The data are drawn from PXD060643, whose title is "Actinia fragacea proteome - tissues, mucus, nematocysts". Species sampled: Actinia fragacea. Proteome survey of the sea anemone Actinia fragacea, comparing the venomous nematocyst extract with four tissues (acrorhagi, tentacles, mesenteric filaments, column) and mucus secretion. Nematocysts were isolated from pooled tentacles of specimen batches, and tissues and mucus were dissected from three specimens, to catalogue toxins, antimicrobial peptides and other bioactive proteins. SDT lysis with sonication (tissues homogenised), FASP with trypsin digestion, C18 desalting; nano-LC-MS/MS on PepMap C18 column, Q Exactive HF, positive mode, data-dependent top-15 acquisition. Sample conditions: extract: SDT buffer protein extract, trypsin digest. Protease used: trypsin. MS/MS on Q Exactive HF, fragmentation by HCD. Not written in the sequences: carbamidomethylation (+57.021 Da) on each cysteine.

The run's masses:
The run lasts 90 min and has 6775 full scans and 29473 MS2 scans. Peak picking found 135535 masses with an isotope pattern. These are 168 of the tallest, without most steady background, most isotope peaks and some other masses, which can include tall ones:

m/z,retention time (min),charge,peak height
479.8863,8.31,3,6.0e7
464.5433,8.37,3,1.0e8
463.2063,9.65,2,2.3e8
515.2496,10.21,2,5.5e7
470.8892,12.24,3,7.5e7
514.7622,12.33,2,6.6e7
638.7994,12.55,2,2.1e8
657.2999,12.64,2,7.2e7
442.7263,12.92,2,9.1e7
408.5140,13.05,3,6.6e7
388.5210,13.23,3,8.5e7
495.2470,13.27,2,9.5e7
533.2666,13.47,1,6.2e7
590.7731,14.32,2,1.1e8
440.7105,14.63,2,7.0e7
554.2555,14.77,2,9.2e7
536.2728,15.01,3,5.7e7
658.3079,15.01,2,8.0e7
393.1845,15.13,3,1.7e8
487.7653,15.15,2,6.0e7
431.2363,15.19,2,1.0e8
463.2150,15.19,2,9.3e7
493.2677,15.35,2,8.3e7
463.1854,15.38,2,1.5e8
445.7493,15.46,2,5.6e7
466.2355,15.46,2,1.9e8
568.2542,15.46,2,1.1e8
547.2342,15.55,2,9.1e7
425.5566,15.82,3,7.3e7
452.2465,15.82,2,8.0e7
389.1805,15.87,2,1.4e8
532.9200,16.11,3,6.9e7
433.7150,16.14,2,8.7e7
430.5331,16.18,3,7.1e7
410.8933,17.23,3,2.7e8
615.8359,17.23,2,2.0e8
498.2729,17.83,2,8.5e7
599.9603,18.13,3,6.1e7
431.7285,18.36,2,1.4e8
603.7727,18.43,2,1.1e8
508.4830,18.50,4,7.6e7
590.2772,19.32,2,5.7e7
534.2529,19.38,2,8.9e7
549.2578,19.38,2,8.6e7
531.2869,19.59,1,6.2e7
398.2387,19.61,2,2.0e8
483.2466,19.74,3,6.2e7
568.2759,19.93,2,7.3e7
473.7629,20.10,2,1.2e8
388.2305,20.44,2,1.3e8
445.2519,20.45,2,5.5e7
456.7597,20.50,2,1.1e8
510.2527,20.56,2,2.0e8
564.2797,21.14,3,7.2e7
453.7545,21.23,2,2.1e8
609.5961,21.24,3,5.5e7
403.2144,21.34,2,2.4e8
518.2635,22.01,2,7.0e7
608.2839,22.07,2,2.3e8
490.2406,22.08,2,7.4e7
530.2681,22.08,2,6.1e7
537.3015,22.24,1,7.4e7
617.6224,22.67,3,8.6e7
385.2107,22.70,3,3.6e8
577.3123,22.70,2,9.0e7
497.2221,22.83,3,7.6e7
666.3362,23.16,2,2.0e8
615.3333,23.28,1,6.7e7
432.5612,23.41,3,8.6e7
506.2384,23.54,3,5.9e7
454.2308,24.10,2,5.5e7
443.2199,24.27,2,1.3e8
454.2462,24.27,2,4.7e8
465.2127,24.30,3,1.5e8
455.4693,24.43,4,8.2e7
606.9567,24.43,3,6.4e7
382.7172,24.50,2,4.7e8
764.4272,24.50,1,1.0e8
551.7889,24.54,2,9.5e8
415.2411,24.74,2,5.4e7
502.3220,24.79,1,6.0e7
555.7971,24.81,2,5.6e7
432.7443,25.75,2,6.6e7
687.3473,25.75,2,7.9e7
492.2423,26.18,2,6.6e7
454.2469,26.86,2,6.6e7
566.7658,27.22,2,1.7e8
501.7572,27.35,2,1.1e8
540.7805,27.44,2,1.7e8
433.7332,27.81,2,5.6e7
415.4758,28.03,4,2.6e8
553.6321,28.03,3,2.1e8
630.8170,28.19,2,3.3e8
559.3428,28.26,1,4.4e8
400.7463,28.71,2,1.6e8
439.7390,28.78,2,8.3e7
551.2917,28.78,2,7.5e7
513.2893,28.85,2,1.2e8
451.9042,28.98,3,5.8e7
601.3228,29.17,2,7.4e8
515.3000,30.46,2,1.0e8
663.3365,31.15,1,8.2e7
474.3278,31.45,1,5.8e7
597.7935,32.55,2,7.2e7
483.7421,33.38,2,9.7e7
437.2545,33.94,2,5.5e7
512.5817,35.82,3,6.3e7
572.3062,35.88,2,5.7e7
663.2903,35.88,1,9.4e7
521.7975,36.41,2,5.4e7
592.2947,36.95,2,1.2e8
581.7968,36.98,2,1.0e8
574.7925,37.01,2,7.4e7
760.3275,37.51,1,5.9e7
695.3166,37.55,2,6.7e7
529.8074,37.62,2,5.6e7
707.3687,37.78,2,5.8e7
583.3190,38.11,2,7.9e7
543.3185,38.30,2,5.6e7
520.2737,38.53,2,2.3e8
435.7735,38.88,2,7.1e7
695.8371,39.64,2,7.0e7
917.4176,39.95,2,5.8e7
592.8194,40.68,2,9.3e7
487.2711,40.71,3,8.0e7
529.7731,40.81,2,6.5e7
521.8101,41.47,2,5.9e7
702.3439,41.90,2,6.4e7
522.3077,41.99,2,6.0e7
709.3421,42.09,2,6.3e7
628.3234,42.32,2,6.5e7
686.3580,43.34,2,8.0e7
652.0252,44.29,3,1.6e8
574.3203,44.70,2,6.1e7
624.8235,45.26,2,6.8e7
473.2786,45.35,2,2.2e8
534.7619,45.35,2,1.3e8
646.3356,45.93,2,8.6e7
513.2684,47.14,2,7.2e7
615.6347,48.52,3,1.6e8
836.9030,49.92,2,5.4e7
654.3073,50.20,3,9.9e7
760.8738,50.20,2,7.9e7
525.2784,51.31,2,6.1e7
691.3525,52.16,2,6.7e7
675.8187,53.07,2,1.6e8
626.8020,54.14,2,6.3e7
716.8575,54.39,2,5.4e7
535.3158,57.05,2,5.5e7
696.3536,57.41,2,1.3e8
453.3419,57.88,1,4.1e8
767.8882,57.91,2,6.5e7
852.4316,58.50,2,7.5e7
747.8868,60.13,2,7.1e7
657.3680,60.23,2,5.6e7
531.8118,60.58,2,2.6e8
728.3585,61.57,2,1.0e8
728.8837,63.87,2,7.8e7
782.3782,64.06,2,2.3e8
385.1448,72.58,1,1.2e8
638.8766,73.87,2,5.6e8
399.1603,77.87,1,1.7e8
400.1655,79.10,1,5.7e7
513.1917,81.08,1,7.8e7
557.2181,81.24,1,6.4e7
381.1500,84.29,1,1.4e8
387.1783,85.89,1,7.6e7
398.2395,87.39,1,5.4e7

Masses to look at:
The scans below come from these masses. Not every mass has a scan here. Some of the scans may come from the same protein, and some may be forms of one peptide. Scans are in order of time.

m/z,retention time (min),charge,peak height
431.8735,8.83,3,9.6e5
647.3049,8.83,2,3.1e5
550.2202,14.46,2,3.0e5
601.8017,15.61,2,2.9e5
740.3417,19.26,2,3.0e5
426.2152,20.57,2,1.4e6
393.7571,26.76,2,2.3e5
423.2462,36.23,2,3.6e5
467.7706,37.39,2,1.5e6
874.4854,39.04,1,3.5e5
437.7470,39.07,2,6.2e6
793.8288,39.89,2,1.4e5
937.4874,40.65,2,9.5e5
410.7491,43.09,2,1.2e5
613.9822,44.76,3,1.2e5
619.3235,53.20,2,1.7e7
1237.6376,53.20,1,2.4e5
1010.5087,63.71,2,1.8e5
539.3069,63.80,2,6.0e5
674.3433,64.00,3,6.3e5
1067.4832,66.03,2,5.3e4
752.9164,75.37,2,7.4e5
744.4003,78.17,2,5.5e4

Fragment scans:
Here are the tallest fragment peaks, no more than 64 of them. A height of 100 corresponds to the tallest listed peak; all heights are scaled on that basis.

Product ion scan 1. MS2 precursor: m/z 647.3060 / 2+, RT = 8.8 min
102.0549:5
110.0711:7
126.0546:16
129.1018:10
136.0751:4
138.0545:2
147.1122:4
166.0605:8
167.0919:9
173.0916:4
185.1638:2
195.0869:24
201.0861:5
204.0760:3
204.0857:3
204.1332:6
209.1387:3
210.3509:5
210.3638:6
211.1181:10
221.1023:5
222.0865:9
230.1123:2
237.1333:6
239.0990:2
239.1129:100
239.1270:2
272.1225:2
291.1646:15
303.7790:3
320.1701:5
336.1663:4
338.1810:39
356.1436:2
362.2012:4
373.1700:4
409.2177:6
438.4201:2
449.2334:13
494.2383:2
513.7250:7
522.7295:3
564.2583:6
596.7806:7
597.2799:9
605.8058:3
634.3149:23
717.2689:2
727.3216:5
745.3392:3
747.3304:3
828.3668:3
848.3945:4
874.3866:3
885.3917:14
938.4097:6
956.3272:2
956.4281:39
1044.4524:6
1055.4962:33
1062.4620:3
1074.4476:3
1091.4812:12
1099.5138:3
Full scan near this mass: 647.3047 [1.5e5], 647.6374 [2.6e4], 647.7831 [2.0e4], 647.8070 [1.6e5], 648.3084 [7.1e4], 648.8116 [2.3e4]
Top hit: THVAGTYDSASGK - 99%
Ion assignments: 147.1122 (y1 +K), 204.1332 (y2 +G), 291.1646 (y3 +S), 362.2012 (y4 +A), 449.2334 (y5 +S), 564.2583 (y6 +D), 727.3216 (y7 +Y), 828.3668 (y8 +T), 885.3917 (y9 +G), 956.4281 (y10 +A), 1055.4962 (y11 +V), 596.7806 (y12++ +H), 239.1129 (b2 +TH), 338.1810 (b3 +V), 409.2177 (b4 +A), 129.1018 (y1-H2O), 938.4097 (y10-H2O), 221.1023 (b2-H2O), 320.1701 (b3-H2O), 211.1181 (a2), 209.1387 (int HV-CO), 230.1123 (int AGT), 237.1333 (int HV), 110.0711 (immonium H), 136.0751 (immonium Y), 597.2799 (y12++ 13C)

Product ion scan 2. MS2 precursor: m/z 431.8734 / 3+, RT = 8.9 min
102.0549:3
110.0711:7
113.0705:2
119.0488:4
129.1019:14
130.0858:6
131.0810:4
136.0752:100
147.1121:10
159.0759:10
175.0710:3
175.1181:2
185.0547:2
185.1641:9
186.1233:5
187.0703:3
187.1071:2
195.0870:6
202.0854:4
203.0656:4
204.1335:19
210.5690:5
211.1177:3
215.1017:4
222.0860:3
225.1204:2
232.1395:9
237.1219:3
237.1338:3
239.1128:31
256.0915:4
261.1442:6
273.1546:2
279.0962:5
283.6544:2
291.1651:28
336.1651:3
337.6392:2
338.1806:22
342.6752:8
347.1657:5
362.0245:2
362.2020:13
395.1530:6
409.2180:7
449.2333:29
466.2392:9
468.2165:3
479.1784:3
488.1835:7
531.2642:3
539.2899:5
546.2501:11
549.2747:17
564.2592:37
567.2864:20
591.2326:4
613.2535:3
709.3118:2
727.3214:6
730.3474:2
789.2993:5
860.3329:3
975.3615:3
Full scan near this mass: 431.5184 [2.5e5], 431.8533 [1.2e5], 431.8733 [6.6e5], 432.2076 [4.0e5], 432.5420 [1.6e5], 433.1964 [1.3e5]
Same neutral mass as scan 1, at another charge and at about the same time. Shared peaks include scan 1's b4, y1, y2, y3, y4, y5, y6 and y7.
Top hit: THVAGTYDSASGK - 99%
Ion assignments: 147.1121 (y1 +K), 204.1335 (y2 +G), 291.1651 (y3 +S), 362.2020 (y4 +A), 449.2333 (y5 +S), 225.1204 (y5++), 564.2592 (y6 +D), 727.3214 (y7 +Y), 239.1128 (b2 +TH), 338.1806 (b3 +V), 409.2180 (b4 +A), 466.2392 (b5 +G), 567.2864 (b6 +T), 730.3474 (b7 +Y), 129.1019 (y1-H2O), 130.0858 (y1-NH3), 186.1233 (y2-H2O), 187.1071 (y2-NH3), 273.1546 (y3-H2O), 546.2501 (y6-H2O), 709.3118 (y7-H2O), 549.2747 (b6-H2O), 211.1177 (a2), 539.2899 (a6), 131.0810 (int GT-CO), 159.0759 (int GT), 175.0710 (int DS-CO), 185.0547 (int DS-H2O), 203.0656 (int DS), 237.1338 (int HV), 279.0962 (int YD), 110.0711 (immonium H), 136.0752 (immonium Y)

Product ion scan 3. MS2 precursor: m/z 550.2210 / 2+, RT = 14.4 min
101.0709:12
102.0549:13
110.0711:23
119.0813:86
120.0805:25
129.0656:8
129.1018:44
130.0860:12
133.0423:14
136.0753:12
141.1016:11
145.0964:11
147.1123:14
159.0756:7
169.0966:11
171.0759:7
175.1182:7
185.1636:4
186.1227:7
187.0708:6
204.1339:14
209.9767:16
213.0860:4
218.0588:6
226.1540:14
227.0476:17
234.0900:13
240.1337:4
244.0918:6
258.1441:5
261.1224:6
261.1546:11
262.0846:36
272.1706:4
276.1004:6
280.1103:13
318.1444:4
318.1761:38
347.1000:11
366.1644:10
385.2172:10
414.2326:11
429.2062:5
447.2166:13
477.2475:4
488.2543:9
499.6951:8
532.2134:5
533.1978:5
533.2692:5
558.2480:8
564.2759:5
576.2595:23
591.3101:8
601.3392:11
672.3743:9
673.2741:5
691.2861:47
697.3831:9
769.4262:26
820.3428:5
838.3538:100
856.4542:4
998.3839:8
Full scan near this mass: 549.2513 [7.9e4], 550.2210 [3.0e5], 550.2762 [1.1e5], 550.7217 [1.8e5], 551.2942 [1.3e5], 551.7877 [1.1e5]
Top hit: TCFDEEGGGK - 99%
Ion assignments: 147.1123 (y1 +K), 204.1339 (y2 +G), 261.1546 (y3 +G), 318.1761 (y4 +G), 447.2166 (y5 +E), 576.2595 (y6 +E), 691.2861 (y7 +D), 838.3538 (y8 +F), 998.3839 (y9 +C), 499.6951 (y9++), 262.0846 (b2 +TC), 129.1018 (y1-H2O), 130.0860 (y1-NH3), 186.1227 (y2-H2O), 429.2062 (y5-H2O), 558.2480 (y6-H2O), 673.2741 (y7-H2O), 820.3428 (y8-H2O), 234.0900 (a2), 159.0756 (int EG-CO), 187.0708 (int EG), 244.0918 (int EGG), 102.0549 (immonium E), 120.0805 (immonium F), 133.0423 (immonium C(cam))

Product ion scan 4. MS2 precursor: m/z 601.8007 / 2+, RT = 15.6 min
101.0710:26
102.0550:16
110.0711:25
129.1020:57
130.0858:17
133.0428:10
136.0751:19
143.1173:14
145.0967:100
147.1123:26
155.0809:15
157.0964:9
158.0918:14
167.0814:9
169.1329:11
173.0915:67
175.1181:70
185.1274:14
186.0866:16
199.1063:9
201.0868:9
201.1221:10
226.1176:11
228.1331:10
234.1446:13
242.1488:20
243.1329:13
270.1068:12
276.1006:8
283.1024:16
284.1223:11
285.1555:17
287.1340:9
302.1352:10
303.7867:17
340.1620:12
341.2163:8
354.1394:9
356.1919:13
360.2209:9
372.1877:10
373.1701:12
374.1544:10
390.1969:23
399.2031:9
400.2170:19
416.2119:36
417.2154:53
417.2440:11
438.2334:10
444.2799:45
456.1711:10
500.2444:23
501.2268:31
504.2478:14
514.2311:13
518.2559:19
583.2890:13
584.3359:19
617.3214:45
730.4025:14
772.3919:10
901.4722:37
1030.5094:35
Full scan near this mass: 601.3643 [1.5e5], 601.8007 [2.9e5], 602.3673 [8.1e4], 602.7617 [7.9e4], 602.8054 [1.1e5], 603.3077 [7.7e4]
Top hit: TAEGNLVQQDK - 99%
Ion assignments: 147.1123 (y1 +K), 390.1969 (y3 +QD), 518.2559 (y4 +Q), 617.3214 (y5 +V), 730.4025 (y6 +L), 901.4722 (y8 +GN), 1030.5094 (y9 +E), 173.0915 (b2 +TA), 302.1352 (b3 +E), 129.1020 (y1-H2O), 130.0858 (y1-NH3), 372.1877 (y3-H2O), 373.1701 (y3-NH3), 500.2444 (y4-H2O), 501.2268 (y4-NH3), 155.0809 (b2-H2O), 284.1223 (b3-H2O), 456.1711 (b5-NH3), 145.0967 (a2), 285.1555 (int GNL), 341.2163 (int LVQ), 356.1919 (int VQQ), 101.0710 (immonium Q), 102.0550 (immonium E)

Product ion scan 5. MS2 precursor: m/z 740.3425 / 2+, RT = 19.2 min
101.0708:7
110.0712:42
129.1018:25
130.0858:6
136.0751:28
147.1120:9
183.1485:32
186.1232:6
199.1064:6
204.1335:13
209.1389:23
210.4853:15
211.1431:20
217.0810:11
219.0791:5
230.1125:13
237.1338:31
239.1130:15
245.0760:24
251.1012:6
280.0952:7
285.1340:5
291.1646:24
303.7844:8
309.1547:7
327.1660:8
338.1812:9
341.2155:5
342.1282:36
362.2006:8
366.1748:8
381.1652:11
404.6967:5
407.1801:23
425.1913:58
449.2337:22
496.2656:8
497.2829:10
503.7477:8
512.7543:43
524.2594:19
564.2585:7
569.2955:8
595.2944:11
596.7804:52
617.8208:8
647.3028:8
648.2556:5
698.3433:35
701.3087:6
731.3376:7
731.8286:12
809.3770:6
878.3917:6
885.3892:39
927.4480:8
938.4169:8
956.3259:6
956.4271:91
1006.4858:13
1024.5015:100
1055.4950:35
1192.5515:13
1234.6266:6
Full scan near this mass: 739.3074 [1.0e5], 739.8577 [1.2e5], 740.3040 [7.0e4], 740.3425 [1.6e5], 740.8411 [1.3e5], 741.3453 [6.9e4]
Compared with scan 2, the neutral mass is about 186.07 Da heavier. Recurring here: scan 2's y1, y2, y3, y4, y5 and y6. Moved by the same mass: that scan's b2 to 425.1913 (b3 here), b3 to 524.2594 (b4 here), b4 to 595.2944 (b5 here).
Top hit: WTHVAGTYDSASGK - 99%
Ion assignments: 147.1120 (y1 +K), 204.1335 (y2 +G), 291.1646 (y3 +S), 362.2006 (y4 +A), 449.2337 (y5 +S), 564.2585 (y6 +D), 885.3892 (y9 +GTY), 956.4271 (y10 +A), 1055.4950 (y11 +V), 1192.5515 (y12 +H), 596.7804 (y12++), 647.3028 (y13++ +T), 425.1913 (b3 +WTH), 524.2594 (b4 +V), 595.2944 (b5 +A), 129.1018 (y1-H2O), 130.0858 (y1-NH3), 186.1232 (y2-H2O), 938.4169 (y10-H2O), 407.1801 (b3-H2O), 496.2656 (a4), 731.3376 (precursor-H2O++), 731.8286 (precursor-NH3++), 209.1389 (int HV-CO), 230.1125 (int AGT), 237.1338 (int HV), 239.1130 (int TH), 338.1812 (int THV), 110.0712 (immonium H), 136.0751 (immonium Y)

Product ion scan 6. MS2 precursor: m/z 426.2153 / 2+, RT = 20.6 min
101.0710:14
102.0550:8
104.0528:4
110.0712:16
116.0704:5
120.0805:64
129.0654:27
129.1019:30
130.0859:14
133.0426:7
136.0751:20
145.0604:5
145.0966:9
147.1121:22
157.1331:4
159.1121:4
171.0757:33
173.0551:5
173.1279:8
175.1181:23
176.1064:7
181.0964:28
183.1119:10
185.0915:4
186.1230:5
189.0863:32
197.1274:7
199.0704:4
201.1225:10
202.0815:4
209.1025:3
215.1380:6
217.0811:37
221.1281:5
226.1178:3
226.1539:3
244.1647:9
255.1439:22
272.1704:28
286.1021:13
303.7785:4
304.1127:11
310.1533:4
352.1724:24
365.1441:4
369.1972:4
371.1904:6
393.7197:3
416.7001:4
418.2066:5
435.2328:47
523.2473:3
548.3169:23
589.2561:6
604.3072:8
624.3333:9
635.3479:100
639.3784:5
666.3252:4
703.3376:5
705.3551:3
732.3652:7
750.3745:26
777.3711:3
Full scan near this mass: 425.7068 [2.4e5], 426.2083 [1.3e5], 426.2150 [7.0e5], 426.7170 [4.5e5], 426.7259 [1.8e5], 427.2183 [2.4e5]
Top hit: TN(+0.98)SLYPR - 99%
Ion assignments: 175.1181 (y1 +R), 272.1704 (y2 +P), 435.2328 (y3 +Y), 548.3169 (y4 +L), 635.3479 (y5 +S), 750.3745 (y6 +N(+0.98)), 217.0811 (b2 +TN(+0.98)), 304.1127 (b3 +S), 255.1439 (y2-NH3), 418.2066 (y3-NH3), 732.3652 (y6-H2O), 199.0704 (b2-H2O), 286.1021 (b3-H2O), 189.0863 (a2), 173.1279 (int SL-CO), 183.1119 (int SL-H2O), 201.1225 (int SL), 136.0751 (immonium Y)

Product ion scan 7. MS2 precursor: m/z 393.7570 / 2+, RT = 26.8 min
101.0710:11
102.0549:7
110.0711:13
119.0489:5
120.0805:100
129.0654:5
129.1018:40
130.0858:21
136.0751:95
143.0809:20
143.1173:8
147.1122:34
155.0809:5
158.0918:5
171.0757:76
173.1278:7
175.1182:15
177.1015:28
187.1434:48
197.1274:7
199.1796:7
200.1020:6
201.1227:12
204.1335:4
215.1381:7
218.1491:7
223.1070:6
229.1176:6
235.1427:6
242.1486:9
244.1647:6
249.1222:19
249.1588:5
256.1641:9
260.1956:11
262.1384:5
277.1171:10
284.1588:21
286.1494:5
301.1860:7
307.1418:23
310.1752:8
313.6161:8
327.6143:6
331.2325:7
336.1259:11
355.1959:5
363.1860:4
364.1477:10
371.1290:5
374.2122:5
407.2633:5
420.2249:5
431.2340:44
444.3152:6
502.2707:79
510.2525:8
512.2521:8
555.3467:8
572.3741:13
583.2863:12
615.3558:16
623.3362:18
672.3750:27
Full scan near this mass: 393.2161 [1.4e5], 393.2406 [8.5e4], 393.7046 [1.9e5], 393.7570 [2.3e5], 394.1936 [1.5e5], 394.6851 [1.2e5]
Top hit: TLQIIAK - 80%
Ion assignments: 147.1122 (y1 +K), 218.1491 (y2 +A), 331.2325 (y3 +I), 444.3152 (y4 +I), 572.3741 (y5 +Q), 215.1381 (b2 +TL), 129.1018 (y1-H2O), 130.0858 (y1-NH3), 201.1227 (y2-NH3), 555.3467 (y5-NH3), 197.1274 (b2-H2O), 187.1434 (a2), 101.0710 (immonium Q)

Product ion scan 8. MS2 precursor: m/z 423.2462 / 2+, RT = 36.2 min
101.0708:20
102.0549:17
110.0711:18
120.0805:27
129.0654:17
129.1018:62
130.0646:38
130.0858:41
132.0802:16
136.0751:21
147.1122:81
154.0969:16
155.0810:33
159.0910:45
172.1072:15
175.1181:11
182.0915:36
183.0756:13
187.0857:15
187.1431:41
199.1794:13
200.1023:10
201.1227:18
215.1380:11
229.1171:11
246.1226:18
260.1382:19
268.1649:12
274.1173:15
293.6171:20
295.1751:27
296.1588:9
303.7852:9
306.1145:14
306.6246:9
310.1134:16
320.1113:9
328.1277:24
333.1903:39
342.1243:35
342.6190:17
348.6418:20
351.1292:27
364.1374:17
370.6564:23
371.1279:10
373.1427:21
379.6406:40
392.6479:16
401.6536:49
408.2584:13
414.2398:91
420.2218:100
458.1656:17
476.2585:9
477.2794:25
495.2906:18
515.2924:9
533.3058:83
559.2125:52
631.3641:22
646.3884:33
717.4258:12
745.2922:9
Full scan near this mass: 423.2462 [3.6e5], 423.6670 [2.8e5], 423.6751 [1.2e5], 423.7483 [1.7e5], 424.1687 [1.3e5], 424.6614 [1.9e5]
Top hit: QAIISWK - 98%
Ion assignments: 147.1122 (y1 +K), 333.1903 (y2 +W), 420.2218 (y3 +S), 533.3058 (y4 +I), 646.3884 (y5 +I), 717.4258 (y6 +A), 200.1023 (b2 +QA), 129.1018 (y1-H2O), 130.0858 (y1-NH3), 515.2924 (y4-H2O), 182.0915 (b2-H2O), 183.0756 (b2-NH3), 295.1751 (b3-H2O), 296.1588 (b3-NH3), 408.2584 (b4-H2O), 495.2906 (b5-H2O), 101.0708 (a1), 172.1072 (a2), 414.2398 (precursor-H2O++), 201.1227 (int IS), 246.1226 (int SW-CO), 274.1173 (int SW), 159.0910 (immonium W)

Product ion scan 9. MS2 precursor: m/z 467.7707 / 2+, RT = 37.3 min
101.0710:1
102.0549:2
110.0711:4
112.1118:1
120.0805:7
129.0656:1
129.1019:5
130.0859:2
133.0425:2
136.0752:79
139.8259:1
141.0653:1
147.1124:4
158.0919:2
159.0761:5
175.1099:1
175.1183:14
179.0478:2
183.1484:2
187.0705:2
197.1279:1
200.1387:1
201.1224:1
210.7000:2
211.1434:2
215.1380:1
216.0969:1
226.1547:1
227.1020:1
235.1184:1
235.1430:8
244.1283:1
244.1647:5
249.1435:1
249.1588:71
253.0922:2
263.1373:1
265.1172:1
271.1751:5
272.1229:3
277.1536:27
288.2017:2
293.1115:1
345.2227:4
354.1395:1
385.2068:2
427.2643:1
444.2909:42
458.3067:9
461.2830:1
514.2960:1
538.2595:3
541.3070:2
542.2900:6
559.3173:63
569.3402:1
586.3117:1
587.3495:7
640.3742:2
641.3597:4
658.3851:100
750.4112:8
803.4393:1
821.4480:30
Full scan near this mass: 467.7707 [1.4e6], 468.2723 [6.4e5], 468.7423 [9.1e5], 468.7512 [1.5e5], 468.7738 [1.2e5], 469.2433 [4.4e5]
Top hit: IYVN(+0.98)GVLR - 99%
Ion assignments: 175.1183 (y1 +R), 288.2017 (y2 +L), 444.2909 (y4 +GV), 559.3173 (y5 +N(+0.98)), 658.3851 (y6 +V), 821.4480 (y7 +Y), 277.1536 (b2 +IY), 158.0919 (y1-NH3), 271.1751 (y2-NH3), 427.2643 (y4-NH3), 542.2900 (y5-NH3), 641.3597 (y6-NH3), 249.1588 (a2), 235.1430 (int YV-CO), 263.1373 (int YV), 272.1229 (int VN(+0.98)G), 385.2068 (int N(+0.98)GVL), 136.0752 (immonium Y)

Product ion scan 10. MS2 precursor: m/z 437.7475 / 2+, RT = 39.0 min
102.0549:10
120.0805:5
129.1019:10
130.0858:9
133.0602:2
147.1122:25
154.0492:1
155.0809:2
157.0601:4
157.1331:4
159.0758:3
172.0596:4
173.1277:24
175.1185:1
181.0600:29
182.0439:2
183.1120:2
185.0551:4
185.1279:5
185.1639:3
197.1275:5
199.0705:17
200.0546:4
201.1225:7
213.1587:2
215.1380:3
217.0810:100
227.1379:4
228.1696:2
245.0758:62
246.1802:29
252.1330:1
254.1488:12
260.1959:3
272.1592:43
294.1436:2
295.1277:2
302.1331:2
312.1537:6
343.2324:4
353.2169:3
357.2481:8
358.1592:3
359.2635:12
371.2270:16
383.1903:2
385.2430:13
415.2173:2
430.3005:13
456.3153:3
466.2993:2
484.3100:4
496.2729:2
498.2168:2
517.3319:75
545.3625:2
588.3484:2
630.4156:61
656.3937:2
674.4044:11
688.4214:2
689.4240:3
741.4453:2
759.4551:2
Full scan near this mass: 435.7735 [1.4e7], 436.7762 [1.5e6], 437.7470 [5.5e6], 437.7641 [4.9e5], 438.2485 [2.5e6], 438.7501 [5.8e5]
Top hit: DEISALVK - 99%
Ion assignments: 147.1122 (y1 +K), 246.1802 (y2 +V), 359.2635 (y3 +L), 430.3005 (y4 +A), 517.3319 (y5 +S), 630.4156 (y6 +I), 759.4551 (y7 +E), 245.0758 (b2 +DE), 358.1592 (b3 +I), 129.1019 (y1-H2O), 130.0858 (y1-NH3), 228.1696 (y2-H2O), 741.4453 (y7-H2O), 371.2270 (y7-H2O++), 498.2168 (b5-H2O), 217.0810 (a2), 157.1331 (int AL-CO), 159.0758 (int SA), 173.1277 (int IS-CO), 183.1120 (int IS-H2O), 185.1279 (int AL), 185.1639 (int LV-CO), 201.1225 (int IS), 213.1587 (int LV), 254.1488 (int ISA-H2O), 272.1592 (int ISA), 385.2430 (int ISAL), 102.0549 (immonium E)

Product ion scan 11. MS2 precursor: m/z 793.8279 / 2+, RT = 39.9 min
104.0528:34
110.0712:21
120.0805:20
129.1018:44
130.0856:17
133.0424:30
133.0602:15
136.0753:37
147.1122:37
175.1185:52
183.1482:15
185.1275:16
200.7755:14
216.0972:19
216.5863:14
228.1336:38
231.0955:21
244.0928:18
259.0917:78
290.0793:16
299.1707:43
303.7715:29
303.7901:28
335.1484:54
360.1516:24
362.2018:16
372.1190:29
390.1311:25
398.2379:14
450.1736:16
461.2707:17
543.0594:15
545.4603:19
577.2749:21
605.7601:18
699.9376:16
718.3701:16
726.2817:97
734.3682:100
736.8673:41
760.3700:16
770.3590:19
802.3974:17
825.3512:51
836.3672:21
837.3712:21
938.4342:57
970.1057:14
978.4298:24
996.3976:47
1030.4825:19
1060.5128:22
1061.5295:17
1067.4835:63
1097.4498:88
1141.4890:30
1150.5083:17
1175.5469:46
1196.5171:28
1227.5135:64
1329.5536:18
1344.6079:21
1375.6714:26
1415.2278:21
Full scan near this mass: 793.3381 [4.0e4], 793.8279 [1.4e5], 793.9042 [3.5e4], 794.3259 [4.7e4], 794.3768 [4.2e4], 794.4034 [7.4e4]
Top hit: GSNTCELVFEDCR - 99%
Ion assignments: 175.1185 (y1 +R), 335.1484 (y2 +C), 450.1736 (y3 +D), 726.2817 (y5 +FE), 825.3512 (y6 +V), 938.4342 (y7 +L), 1067.4835 (y8 +E), 1227.5135 (y9 +C), 360.1516 (b4), 120.0805 (immonium F), 133.0424 (immonium C(cam))
Apparently also in the isolation window: INALDNEVQEVNTK/2 at m/z 793.90, with 147.1122 (y1), 228.1336 (b2), 299.1707 (b3), 362.2018 (y3), 461.2707 (y4), 718.3701 (y6), 1175.5469 (y10)

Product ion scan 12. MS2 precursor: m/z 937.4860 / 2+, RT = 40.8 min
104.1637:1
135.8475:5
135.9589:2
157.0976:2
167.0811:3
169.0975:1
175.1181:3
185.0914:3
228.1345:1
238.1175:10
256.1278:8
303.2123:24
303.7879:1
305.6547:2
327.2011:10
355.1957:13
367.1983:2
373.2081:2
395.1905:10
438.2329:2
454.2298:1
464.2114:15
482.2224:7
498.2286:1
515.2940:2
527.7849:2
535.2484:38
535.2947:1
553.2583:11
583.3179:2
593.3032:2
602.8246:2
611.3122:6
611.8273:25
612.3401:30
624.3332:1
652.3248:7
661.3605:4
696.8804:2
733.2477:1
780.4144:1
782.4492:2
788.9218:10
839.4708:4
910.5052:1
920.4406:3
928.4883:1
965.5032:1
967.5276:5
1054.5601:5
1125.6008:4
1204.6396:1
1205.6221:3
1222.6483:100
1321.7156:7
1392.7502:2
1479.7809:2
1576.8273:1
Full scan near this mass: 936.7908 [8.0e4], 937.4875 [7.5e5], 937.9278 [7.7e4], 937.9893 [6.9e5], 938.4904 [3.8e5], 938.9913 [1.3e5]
Top hit: (-17.03)-QSVPSAVPASGAGGLPPDKR - 99%
Ion assignments: 175.1181 (y1 +R), 303.2123 (y2 +K), 515.2940 (y4 +PD), 612.3401 (y5 +P), 782.4492 (y7 +GL), 839.4708 (y8 +G), 910.5052 (y9 +A), 967.5276 (y10 +G), 1054.5601 (y11 +S), 527.7849 (y11++), 1125.6008 (y12 +A), 1222.6483 (y13 +P), 611.8273 (y13++), 1321.7156 (y14 +V), 661.3605 (y14++), 1392.7502 (y15 +A), 696.8804 (y15++), 1479.7809 (y16 +S), 1576.8273 (y17 +P), 788.9218 (y17++), 395.1905 (b4), 482.2224 (b5 +S), 553.2583 (b6 +A), 652.3248 (b7 +V), 1204.6396 (y13-H2O), 1205.6221 (y13-NH3), 602.8246 (y13-H2O++), 780.4144 (y17-NH3++), 464.2114 (b5-H2O), 535.2484 (b6-H2O), 367.1983 (a4), 454.2298 (a5), 624.3332 (a7), 928.4883 (precursor-H2O++), 157.0976 (int PS-CO), 167.0811 (int PS-H2O), 169.0975 (int PA), 185.0914 (int PS), 228.1345 (int GGL), 238.1175 (int PSA-H2O), 256.1278 (int PSA), 355.1957 (int VPSA), 438.2329 (int PPDK)

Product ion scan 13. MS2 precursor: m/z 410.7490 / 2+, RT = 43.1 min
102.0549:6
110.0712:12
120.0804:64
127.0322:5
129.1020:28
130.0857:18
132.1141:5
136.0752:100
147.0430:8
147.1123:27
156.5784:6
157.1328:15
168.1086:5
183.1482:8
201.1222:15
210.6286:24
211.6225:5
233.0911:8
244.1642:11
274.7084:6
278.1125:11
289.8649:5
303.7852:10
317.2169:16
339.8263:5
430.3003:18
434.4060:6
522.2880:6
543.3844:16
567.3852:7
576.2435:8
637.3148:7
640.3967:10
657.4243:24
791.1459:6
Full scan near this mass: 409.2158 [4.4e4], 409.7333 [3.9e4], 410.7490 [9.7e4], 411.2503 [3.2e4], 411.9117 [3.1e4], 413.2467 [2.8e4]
Top hit: YNLLGIK - 99%
Ion assignments: 147.1123 (y1 +K), 317.2169 (y3 +GI), 430.3003 (y4 +L), 543.3844 (y5 +L), 657.4243 (y6 +N), 278.1125 (b2 +YN), 129.1020 (y1-H2O), 130.0857 (y1-NH3), 640.3967 (y6-NH3), 136.0752 (immonium Y)

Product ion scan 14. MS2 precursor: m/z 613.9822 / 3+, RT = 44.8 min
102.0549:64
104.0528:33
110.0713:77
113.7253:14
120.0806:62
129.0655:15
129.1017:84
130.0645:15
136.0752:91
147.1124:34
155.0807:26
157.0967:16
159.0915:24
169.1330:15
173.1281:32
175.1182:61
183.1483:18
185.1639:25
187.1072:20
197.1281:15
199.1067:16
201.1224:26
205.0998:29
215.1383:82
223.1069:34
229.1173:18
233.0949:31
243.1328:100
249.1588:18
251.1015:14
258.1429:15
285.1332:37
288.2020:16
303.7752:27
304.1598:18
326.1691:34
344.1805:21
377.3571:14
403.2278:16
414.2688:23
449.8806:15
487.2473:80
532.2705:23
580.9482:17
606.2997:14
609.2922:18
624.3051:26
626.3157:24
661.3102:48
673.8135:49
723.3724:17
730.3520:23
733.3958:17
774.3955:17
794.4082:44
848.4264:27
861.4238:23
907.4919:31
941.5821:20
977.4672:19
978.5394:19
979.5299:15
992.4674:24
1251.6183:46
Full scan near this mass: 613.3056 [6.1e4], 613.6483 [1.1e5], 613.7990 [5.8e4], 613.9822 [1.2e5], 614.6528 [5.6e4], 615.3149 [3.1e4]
Top hit: LETMLGDTAIAVHPQDK at M+1 - 99%
Ion assignments: 147.1124 (y1 +K), 487.2473 (y4 +PQD), 624.3051 (y5 +H), 723.3724 (y6 +V), 794.4082 (y7 +A), 907.4919 (y8 +I), 1251.6183 (y12), 626.3157 (y12++), 243.1328 (b2 +LE), 344.1805 (b3 +T), 129.1017 (y1-H2O), 606.2997 (y5-H2O), 326.1691 (b3-H2O), 215.1383 (a2), 102.0549 (immonium E), 104.0528 (immonium M), 110.0713 (immonium H)

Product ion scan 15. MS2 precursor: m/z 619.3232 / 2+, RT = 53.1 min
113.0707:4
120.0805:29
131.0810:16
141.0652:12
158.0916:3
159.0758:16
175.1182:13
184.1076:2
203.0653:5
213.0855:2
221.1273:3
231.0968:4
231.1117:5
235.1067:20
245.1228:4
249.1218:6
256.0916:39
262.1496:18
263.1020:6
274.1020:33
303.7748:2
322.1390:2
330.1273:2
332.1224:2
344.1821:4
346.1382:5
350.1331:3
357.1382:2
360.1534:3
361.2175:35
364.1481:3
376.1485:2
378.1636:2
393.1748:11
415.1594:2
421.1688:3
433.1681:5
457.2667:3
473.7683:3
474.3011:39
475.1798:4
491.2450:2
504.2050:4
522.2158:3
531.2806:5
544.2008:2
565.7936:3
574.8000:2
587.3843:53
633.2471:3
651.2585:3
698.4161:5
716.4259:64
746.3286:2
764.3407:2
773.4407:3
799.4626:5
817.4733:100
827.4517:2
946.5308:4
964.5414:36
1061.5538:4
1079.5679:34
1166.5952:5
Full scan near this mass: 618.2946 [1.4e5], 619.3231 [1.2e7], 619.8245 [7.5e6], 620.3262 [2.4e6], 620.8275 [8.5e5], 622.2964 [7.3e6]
Top hit: ASDFTELIVSR - 99%
Ion assignments: 175.1182 (y1 +R), 262.1496 (y2 +S), 361.2175 (y3 +V), 474.3011 (y4 +I), 587.3843 (y5 +L), 716.4259 (y6 +E), 817.4733 (y7 +T), 964.5414 (y8 +F), 1079.5679 (y9 +D), 1166.5952 (y10 +S), 159.0758 (b2 +AS), 274.1020 (b3 +D), 421.1688 (b4 +F), 522.2158 (b5 +T), 651.2585 (b6 +E), 764.3407 (b7 +L), 158.0916 (y1-NH3), 245.1228 (y2-NH3), 698.4161 (y6-H2O), 799.4626 (y7-H2O), 946.5308 (y8-H2O), 473.7683 (y8-H2O++), 1061.5538 (y9-H2O), 531.2806 (y9-H2O++), 574.8000 (y10-H2O++), 141.0652 (b2-H2O), 256.0916 (b3-H2O), 504.2050 (b5-H2O), 633.2471 (b6-H2O), 746.3286 (b7-H2O), 131.0810 (a2), 393.1748 (a4), 203.0653 (int SD), 213.0855 (int TE-H2O), 221.1273 (int FT-CO), 231.0968 (int TE), 231.1117 (int FT-H2O), 235.1067 (int DF-CO), 249.1218 (int FT), 263.1020 (int DF), 332.1224 (int SDF-H2O), 344.1821 (int TEL), 346.1382 (int DFT-H2O), 350.1331 (int SDF), 360.1534 (int FTE-H2O), 364.1481 (int DFT), 378.1636 (int FTE), 457.2667 (int TELI), 491.2450 (int FTEL), 120.0805 (immonium F)

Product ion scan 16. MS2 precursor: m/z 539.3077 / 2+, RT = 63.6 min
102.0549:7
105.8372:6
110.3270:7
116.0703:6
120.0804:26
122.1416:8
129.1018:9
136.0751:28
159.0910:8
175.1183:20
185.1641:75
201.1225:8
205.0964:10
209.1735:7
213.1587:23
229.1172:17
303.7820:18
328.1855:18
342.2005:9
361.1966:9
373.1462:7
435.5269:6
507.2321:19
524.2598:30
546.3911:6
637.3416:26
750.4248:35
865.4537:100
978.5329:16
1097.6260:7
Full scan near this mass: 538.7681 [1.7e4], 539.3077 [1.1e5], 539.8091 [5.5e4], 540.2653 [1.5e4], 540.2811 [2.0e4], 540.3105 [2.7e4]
Top hit: VIDLIYWR - 99%
Ion assignments: 175.1183 (y1 +R), 361.1966 (y2 +W), 524.2598 (y3 +Y), 637.3416 (y4 +I), 750.4248 (y5 +L), 865.4537 (y6 +D), 978.5329 (y7 +I), 213.1587 (b2 +VI), 328.1855 (b3 +D), 507.2321 (y3-NH3), 185.1641 (a2), 201.1225 (int ID-CO), 229.1172 (int ID), 342.2005 (int IDL), 136.0751 (immonium Y), 159.0910 (immonium W)

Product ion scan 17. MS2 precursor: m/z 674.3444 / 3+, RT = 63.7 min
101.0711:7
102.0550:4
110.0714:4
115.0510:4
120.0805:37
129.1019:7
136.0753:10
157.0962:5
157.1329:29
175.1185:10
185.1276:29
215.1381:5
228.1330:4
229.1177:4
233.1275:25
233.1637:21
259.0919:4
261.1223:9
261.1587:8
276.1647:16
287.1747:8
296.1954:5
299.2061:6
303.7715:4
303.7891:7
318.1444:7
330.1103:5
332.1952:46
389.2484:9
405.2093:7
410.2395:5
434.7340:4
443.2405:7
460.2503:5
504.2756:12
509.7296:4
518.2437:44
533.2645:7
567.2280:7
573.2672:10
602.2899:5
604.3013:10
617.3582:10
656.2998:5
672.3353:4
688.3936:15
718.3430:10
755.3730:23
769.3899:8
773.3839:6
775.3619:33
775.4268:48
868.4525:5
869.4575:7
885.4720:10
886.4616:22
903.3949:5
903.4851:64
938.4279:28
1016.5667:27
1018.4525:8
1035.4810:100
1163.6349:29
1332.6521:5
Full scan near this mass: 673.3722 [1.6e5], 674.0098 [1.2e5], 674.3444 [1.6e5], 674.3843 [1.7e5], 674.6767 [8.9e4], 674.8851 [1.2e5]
Top hit: VGGIMDVTLVPYGNAQETR at M+1 - 99%
Ion assignments: 175.1185 (y1 +R), 276.1647 (y2 +T), 405.2093 (y3 +E), 533.2645 (y4 +Q), 604.3013 (y5 +A), 718.3430 (y6 +N), 775.3619 (y7 +G), 938.4279 (y8 +Y), 1035.4810 (y9 +P), 518.2437 (y9++), 157.0962 (b2 +VG), 573.2672 (b6), 672.3353 (b7 +V), 773.3839 (b8 +T), 886.4616 (b9 +L), 1018.4525 (y9-NH3), 509.7296 (y9-NH3++), 755.3730 (b8-H2O), 868.4525 (b9-H2O), 129.1019 (a2), 228.1330 (int GGI), 318.1444 (int PYG), 101.0711 (immonium Q), 102.0550 (immonium E), 136.0753 (immonium Y), 869.4575 (b9-H2O 13C)

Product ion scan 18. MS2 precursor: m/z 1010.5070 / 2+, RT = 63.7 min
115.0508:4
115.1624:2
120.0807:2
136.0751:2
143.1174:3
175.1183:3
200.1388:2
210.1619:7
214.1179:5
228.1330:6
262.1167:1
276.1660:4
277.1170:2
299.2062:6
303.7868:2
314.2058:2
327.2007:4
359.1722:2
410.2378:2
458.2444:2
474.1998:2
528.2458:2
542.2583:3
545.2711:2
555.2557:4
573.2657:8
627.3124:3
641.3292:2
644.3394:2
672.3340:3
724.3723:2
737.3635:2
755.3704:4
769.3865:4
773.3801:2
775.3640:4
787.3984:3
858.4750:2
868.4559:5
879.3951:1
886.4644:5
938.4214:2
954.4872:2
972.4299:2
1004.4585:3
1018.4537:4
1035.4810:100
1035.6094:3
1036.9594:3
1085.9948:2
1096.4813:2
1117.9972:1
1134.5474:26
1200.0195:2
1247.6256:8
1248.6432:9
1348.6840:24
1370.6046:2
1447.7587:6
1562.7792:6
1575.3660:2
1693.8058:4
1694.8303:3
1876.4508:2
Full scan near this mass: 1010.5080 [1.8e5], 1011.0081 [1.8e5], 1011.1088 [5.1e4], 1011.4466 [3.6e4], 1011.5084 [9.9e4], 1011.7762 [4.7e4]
Top hit: VGGIMDVTLVPYGNAQETR - 99%
Ion assignments: 175.1183 (y1 +R), 276.1660 (y2 +T), 775.3640 (y7), 938.4214 (y8 +Y), 1035.4810 (y9 +P), 1134.5474 (y10 +V), 1247.6256 (y11 +L), 1348.6840 (y12 +T), 1447.7587 (y13 +V), 724.3723 (y13++), 1562.7792 (y14 +D), 1693.8058 (y15 +M), 214.1179 (b3 +VGG), 327.2007 (b4 +I), 458.2444 (b5 +M), 573.2657 (b6 +D), 672.3340 (b7 +V), 773.3801 (b8 +T), 886.4644 (b9 +L), 1018.4537 (y9-NH3), 555.2557 (b6-H2O), 755.3704 (b8-H2O), 868.4559 (b9-H2O), 299.2062 (a4), 545.2711 (a6), 644.3394 (a7), 858.4750 (a9), 115.0508 (int GG), 228.1330 (int GGI), 314.2058 (int VTL), 359.1722 (int GGIM), 136.0751 (immonium Y)

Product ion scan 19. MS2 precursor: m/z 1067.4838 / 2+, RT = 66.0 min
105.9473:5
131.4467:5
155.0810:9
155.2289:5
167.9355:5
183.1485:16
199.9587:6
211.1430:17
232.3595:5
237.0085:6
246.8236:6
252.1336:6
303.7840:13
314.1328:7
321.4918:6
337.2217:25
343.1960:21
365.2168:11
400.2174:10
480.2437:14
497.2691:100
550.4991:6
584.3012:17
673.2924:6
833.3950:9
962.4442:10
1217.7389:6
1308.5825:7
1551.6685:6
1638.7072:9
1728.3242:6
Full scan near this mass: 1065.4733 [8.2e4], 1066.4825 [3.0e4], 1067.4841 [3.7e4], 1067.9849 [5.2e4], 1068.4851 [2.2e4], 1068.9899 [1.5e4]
Top hit: DPTDKYLEDMVNESPGPIN - 90%
Ion assignments: 343.1960 (y3 +PIN), 400.2174 (y4 +G), 497.2691 (y5 +P), 584.3012 (y6 +S), 314.1328 (b3 +DPT), 833.3950 (b7), 962.4442 (b8 +E), 480.2437 (y5-NH3), 155.0810 (int PG), 183.1485 (int PI-CO), 211.1430 (int PI), 252.1336 (int PGP), 365.2168 (int PGPI)

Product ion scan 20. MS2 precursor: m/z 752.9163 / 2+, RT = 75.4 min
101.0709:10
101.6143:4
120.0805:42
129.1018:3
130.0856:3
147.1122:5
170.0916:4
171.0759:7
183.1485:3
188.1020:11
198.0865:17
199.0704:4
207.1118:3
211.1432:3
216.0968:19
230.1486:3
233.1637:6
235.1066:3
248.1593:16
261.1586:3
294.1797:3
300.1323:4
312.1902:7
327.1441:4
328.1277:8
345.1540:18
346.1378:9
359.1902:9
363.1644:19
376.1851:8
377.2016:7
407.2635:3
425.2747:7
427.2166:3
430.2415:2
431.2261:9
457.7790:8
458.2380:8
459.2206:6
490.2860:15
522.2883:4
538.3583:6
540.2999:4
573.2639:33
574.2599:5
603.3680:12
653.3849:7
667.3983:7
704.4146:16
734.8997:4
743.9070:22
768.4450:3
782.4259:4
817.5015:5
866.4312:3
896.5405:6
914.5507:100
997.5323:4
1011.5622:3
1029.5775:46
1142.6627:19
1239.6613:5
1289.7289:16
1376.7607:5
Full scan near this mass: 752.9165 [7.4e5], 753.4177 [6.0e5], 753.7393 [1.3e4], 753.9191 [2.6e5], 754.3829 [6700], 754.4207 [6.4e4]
Top hit: QSFLDPLTLLETK - 99%
Ion assignments: 147.1122 (y1 +K), 248.1593 (y2 +T), 377.2016 (y3 +E), 490.2860 (y4 +L), 603.3680 (y5 +L), 704.4146 (y6 +T), 817.5015 (y7 +L), 914.5507 (y8 +P), 457.7790 (y8++), 1029.5775 (y9 +D), 1142.6627 (y10 +L), 1289.7289 (y11 +F), 1376.7607 (y12 +S), 216.0968 (b2 +QS), 363.1644 (b3 +F), 129.1018 (y1-H2O), 130.0856 (y1-NH3), 230.1486 (y2-H2O), 359.1902 (y3-H2O), 896.5405 (y8-H2O), 1011.5622 (y9-H2O), 198.0865 (b2-H2O), 199.0704 (b2-NH3), 345.1540 (b3-H2O), 346.1378 (b3-NH3), 458.2380 (b4-H2O), 459.2206 (b4-NH3), 573.2639 (b5-H2O), 997.5323 (b9-H2O), 1239.6613 (b11-H2O), 101.0709 (a1), 188.1020 (a2), 743.9070 (precursor-H2O++), 183.1485 (int PL-CO), 207.1118 (int SF-CO), 211.1432 (int PL), 233.1637 (int FL-CO), 235.1066 (int SF), 261.1586 (int FL), 294.1797 (int PLT-H2O), 312.1902 (int PLT), 376.1851 (int FLD), 425.2747 (int PLTL), 427.2166 (int DPLT), 538.3583 (int PLTLL), 667.3983 (int PLTLLE), 120.0805 (immonium F)

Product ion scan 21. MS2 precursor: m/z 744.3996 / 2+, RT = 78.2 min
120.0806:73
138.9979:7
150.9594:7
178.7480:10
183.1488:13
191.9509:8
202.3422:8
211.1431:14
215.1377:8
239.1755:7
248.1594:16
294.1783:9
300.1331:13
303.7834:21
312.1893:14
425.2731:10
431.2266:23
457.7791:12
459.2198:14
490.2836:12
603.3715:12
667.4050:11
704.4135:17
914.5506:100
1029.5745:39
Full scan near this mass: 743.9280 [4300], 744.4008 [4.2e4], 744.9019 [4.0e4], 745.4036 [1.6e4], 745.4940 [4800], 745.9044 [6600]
Compared with scan 20, the neutral mass is about 17.03 Da lighter. Recurring here: scan 20's y2, y4, y5, y6, y8, y8++ and y9.
Top hit: (-17.03)-QSFLDPLTLLETK - 99%
Ion assignments: 248.1594 (y2 +TK), 490.2836 (y4 +LE), 603.3715 (y5 +L), 704.4135 (y6 +T), 914.5506 (y8 +PL), 457.7791 (y8++), 1029.5745 (y9 +D), 459.2198 (b4), 431.2266 (a4), 183.1488 (int PL-CO), 211.1431 (int PL), 215.1377 (int LT), 294.1783 (int PLT-H2O), 312.1893 (int PLT), 425.2731 (int PLTL), 120.0806 (immonium F)

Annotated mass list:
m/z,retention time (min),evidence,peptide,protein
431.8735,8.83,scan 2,THVAGTYDSASGK,Uncharacterized protein LOC116289442 (A0A6P8H761)
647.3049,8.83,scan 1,THVAGTYDSASGK,Uncharacterized protein LOC116289442 (A0A6P8H761)
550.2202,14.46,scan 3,TCFDEEGGGK,Myosin regulatory light chain 12B-like (A0A6P8HJB2)
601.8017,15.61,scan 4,TAEGNLVQQDK,Uncharacterized protein LOC116289442 (A0A6P8H761)
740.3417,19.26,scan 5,WTHVAGTYDSASGK,Uncharacterized protein LOC116289442 (A0A6P8H761)
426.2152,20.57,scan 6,TN(+0.98)SLYPR,Gamma-interferon-inducible lysosomal thiol reductase-like (A0A6P8IA42)
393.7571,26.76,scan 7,TLQIIAK (uncertain),"Immunoglobulin superfamily member 10-like (A0A6P8INL5), if the peptide is right"
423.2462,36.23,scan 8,QAIISWK,Uncharacterized protein LOC116296138 (A0A6P8HU84)
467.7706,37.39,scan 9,IYVN(+0.98)GVLR,Uncharacterized protein LOC116289442 (A0A6P8H761)
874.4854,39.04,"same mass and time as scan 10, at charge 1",DEISALVK,Uncharacterized protein LOC116289442 (A0A6P8H761)
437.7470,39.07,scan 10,DEISALVK,Uncharacterized protein LOC116289442 (A0A6P8H761)
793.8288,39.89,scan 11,GSNTCELVFEDCR,"Isovaleryl-CoA dehydrogenase, mitochondrial (A0A6P8HZ27)"
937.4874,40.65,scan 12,(-17.03)-QSVPSAVPASGAGGLPPDKR,Uncharacterized protein LOC116289442 (A0A6P8H761)
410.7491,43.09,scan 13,YNLLGIK,Immunoglobulin superfamily member 10-like (A0A6P8INL5)
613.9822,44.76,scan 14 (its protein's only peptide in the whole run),LETMLGDTAIAVHPQDK at M+1,Valine--tRNA ligase (A0A6P8IFF6) (rests on one peptide)
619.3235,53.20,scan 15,ASDFTELIVSR,Reticulon-like protein (A0A6P8HLT4)
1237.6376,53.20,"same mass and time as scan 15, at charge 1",ASDFTELIVSR,Reticulon-like protein (A0A6P8HLT4)
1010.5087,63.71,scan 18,VGGIMDVTLVPYGNAQETR,Gamma-interferon-inducible lysosomal thiol reductase-like (A0A6P8IA42)
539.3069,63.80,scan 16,VIDLIYWR,Reticulon-like protein (A0A6P8HLT4)
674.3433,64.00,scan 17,VGGIMDVTLVPYGNAQETR at M+1,Gamma-interferon-inducible lysosomal thiol reductase-like (A0A6P8IA42)
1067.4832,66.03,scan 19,DPTDKYLEDMVNESPGPIN,Myosin regulatory light chain 12B-like (A0A6P8HJB2)
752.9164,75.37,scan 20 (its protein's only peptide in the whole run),QSFLDPLTLLETK,Endophilin-A3-like (A0A6P8HZC3) (rests on one peptide)
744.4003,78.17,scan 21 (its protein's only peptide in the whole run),(-17.03)-QSFLDPLTLLETK,Endophilin-A3-like (A0A6P8HZC3) (rests on one peptide)

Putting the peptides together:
- Scans 1, 2, 4, 5, 9, 10 and 12: 6 peptides of Uncharacterized protein LOC116289442 (LOC116289442, A0A6P8H761, Actinia tenebrosa). These scans cover residues 22-41, 163-187, 190-197 and 242-249 of its 320 residues.
- Scans 3 and 19: 2 peptides of Myosin regulatory light chain 12B-like (LOC116293213, A0A6P8HJB2, Actinia tenebrosa). These scans cover residues 168-186 and 212-221 of its 276 residues.
- Scans 6, 17 and 18: 2 peptides of Gamma-interferon-inducible lysosomal thiol reductase-like (LOC116299510, A0A6P8IA42, Actinia tenebrosa). These scans cover residues 55-73 and 161-167 of its 223 residues.
- Scans 15 and 16: 2 peptides of Reticulon-like protein (LOC116292711, A0A6P8HLT4, Actinia tenebrosa). These scans cover residues 106-113 and 189-199 of its 296 residues.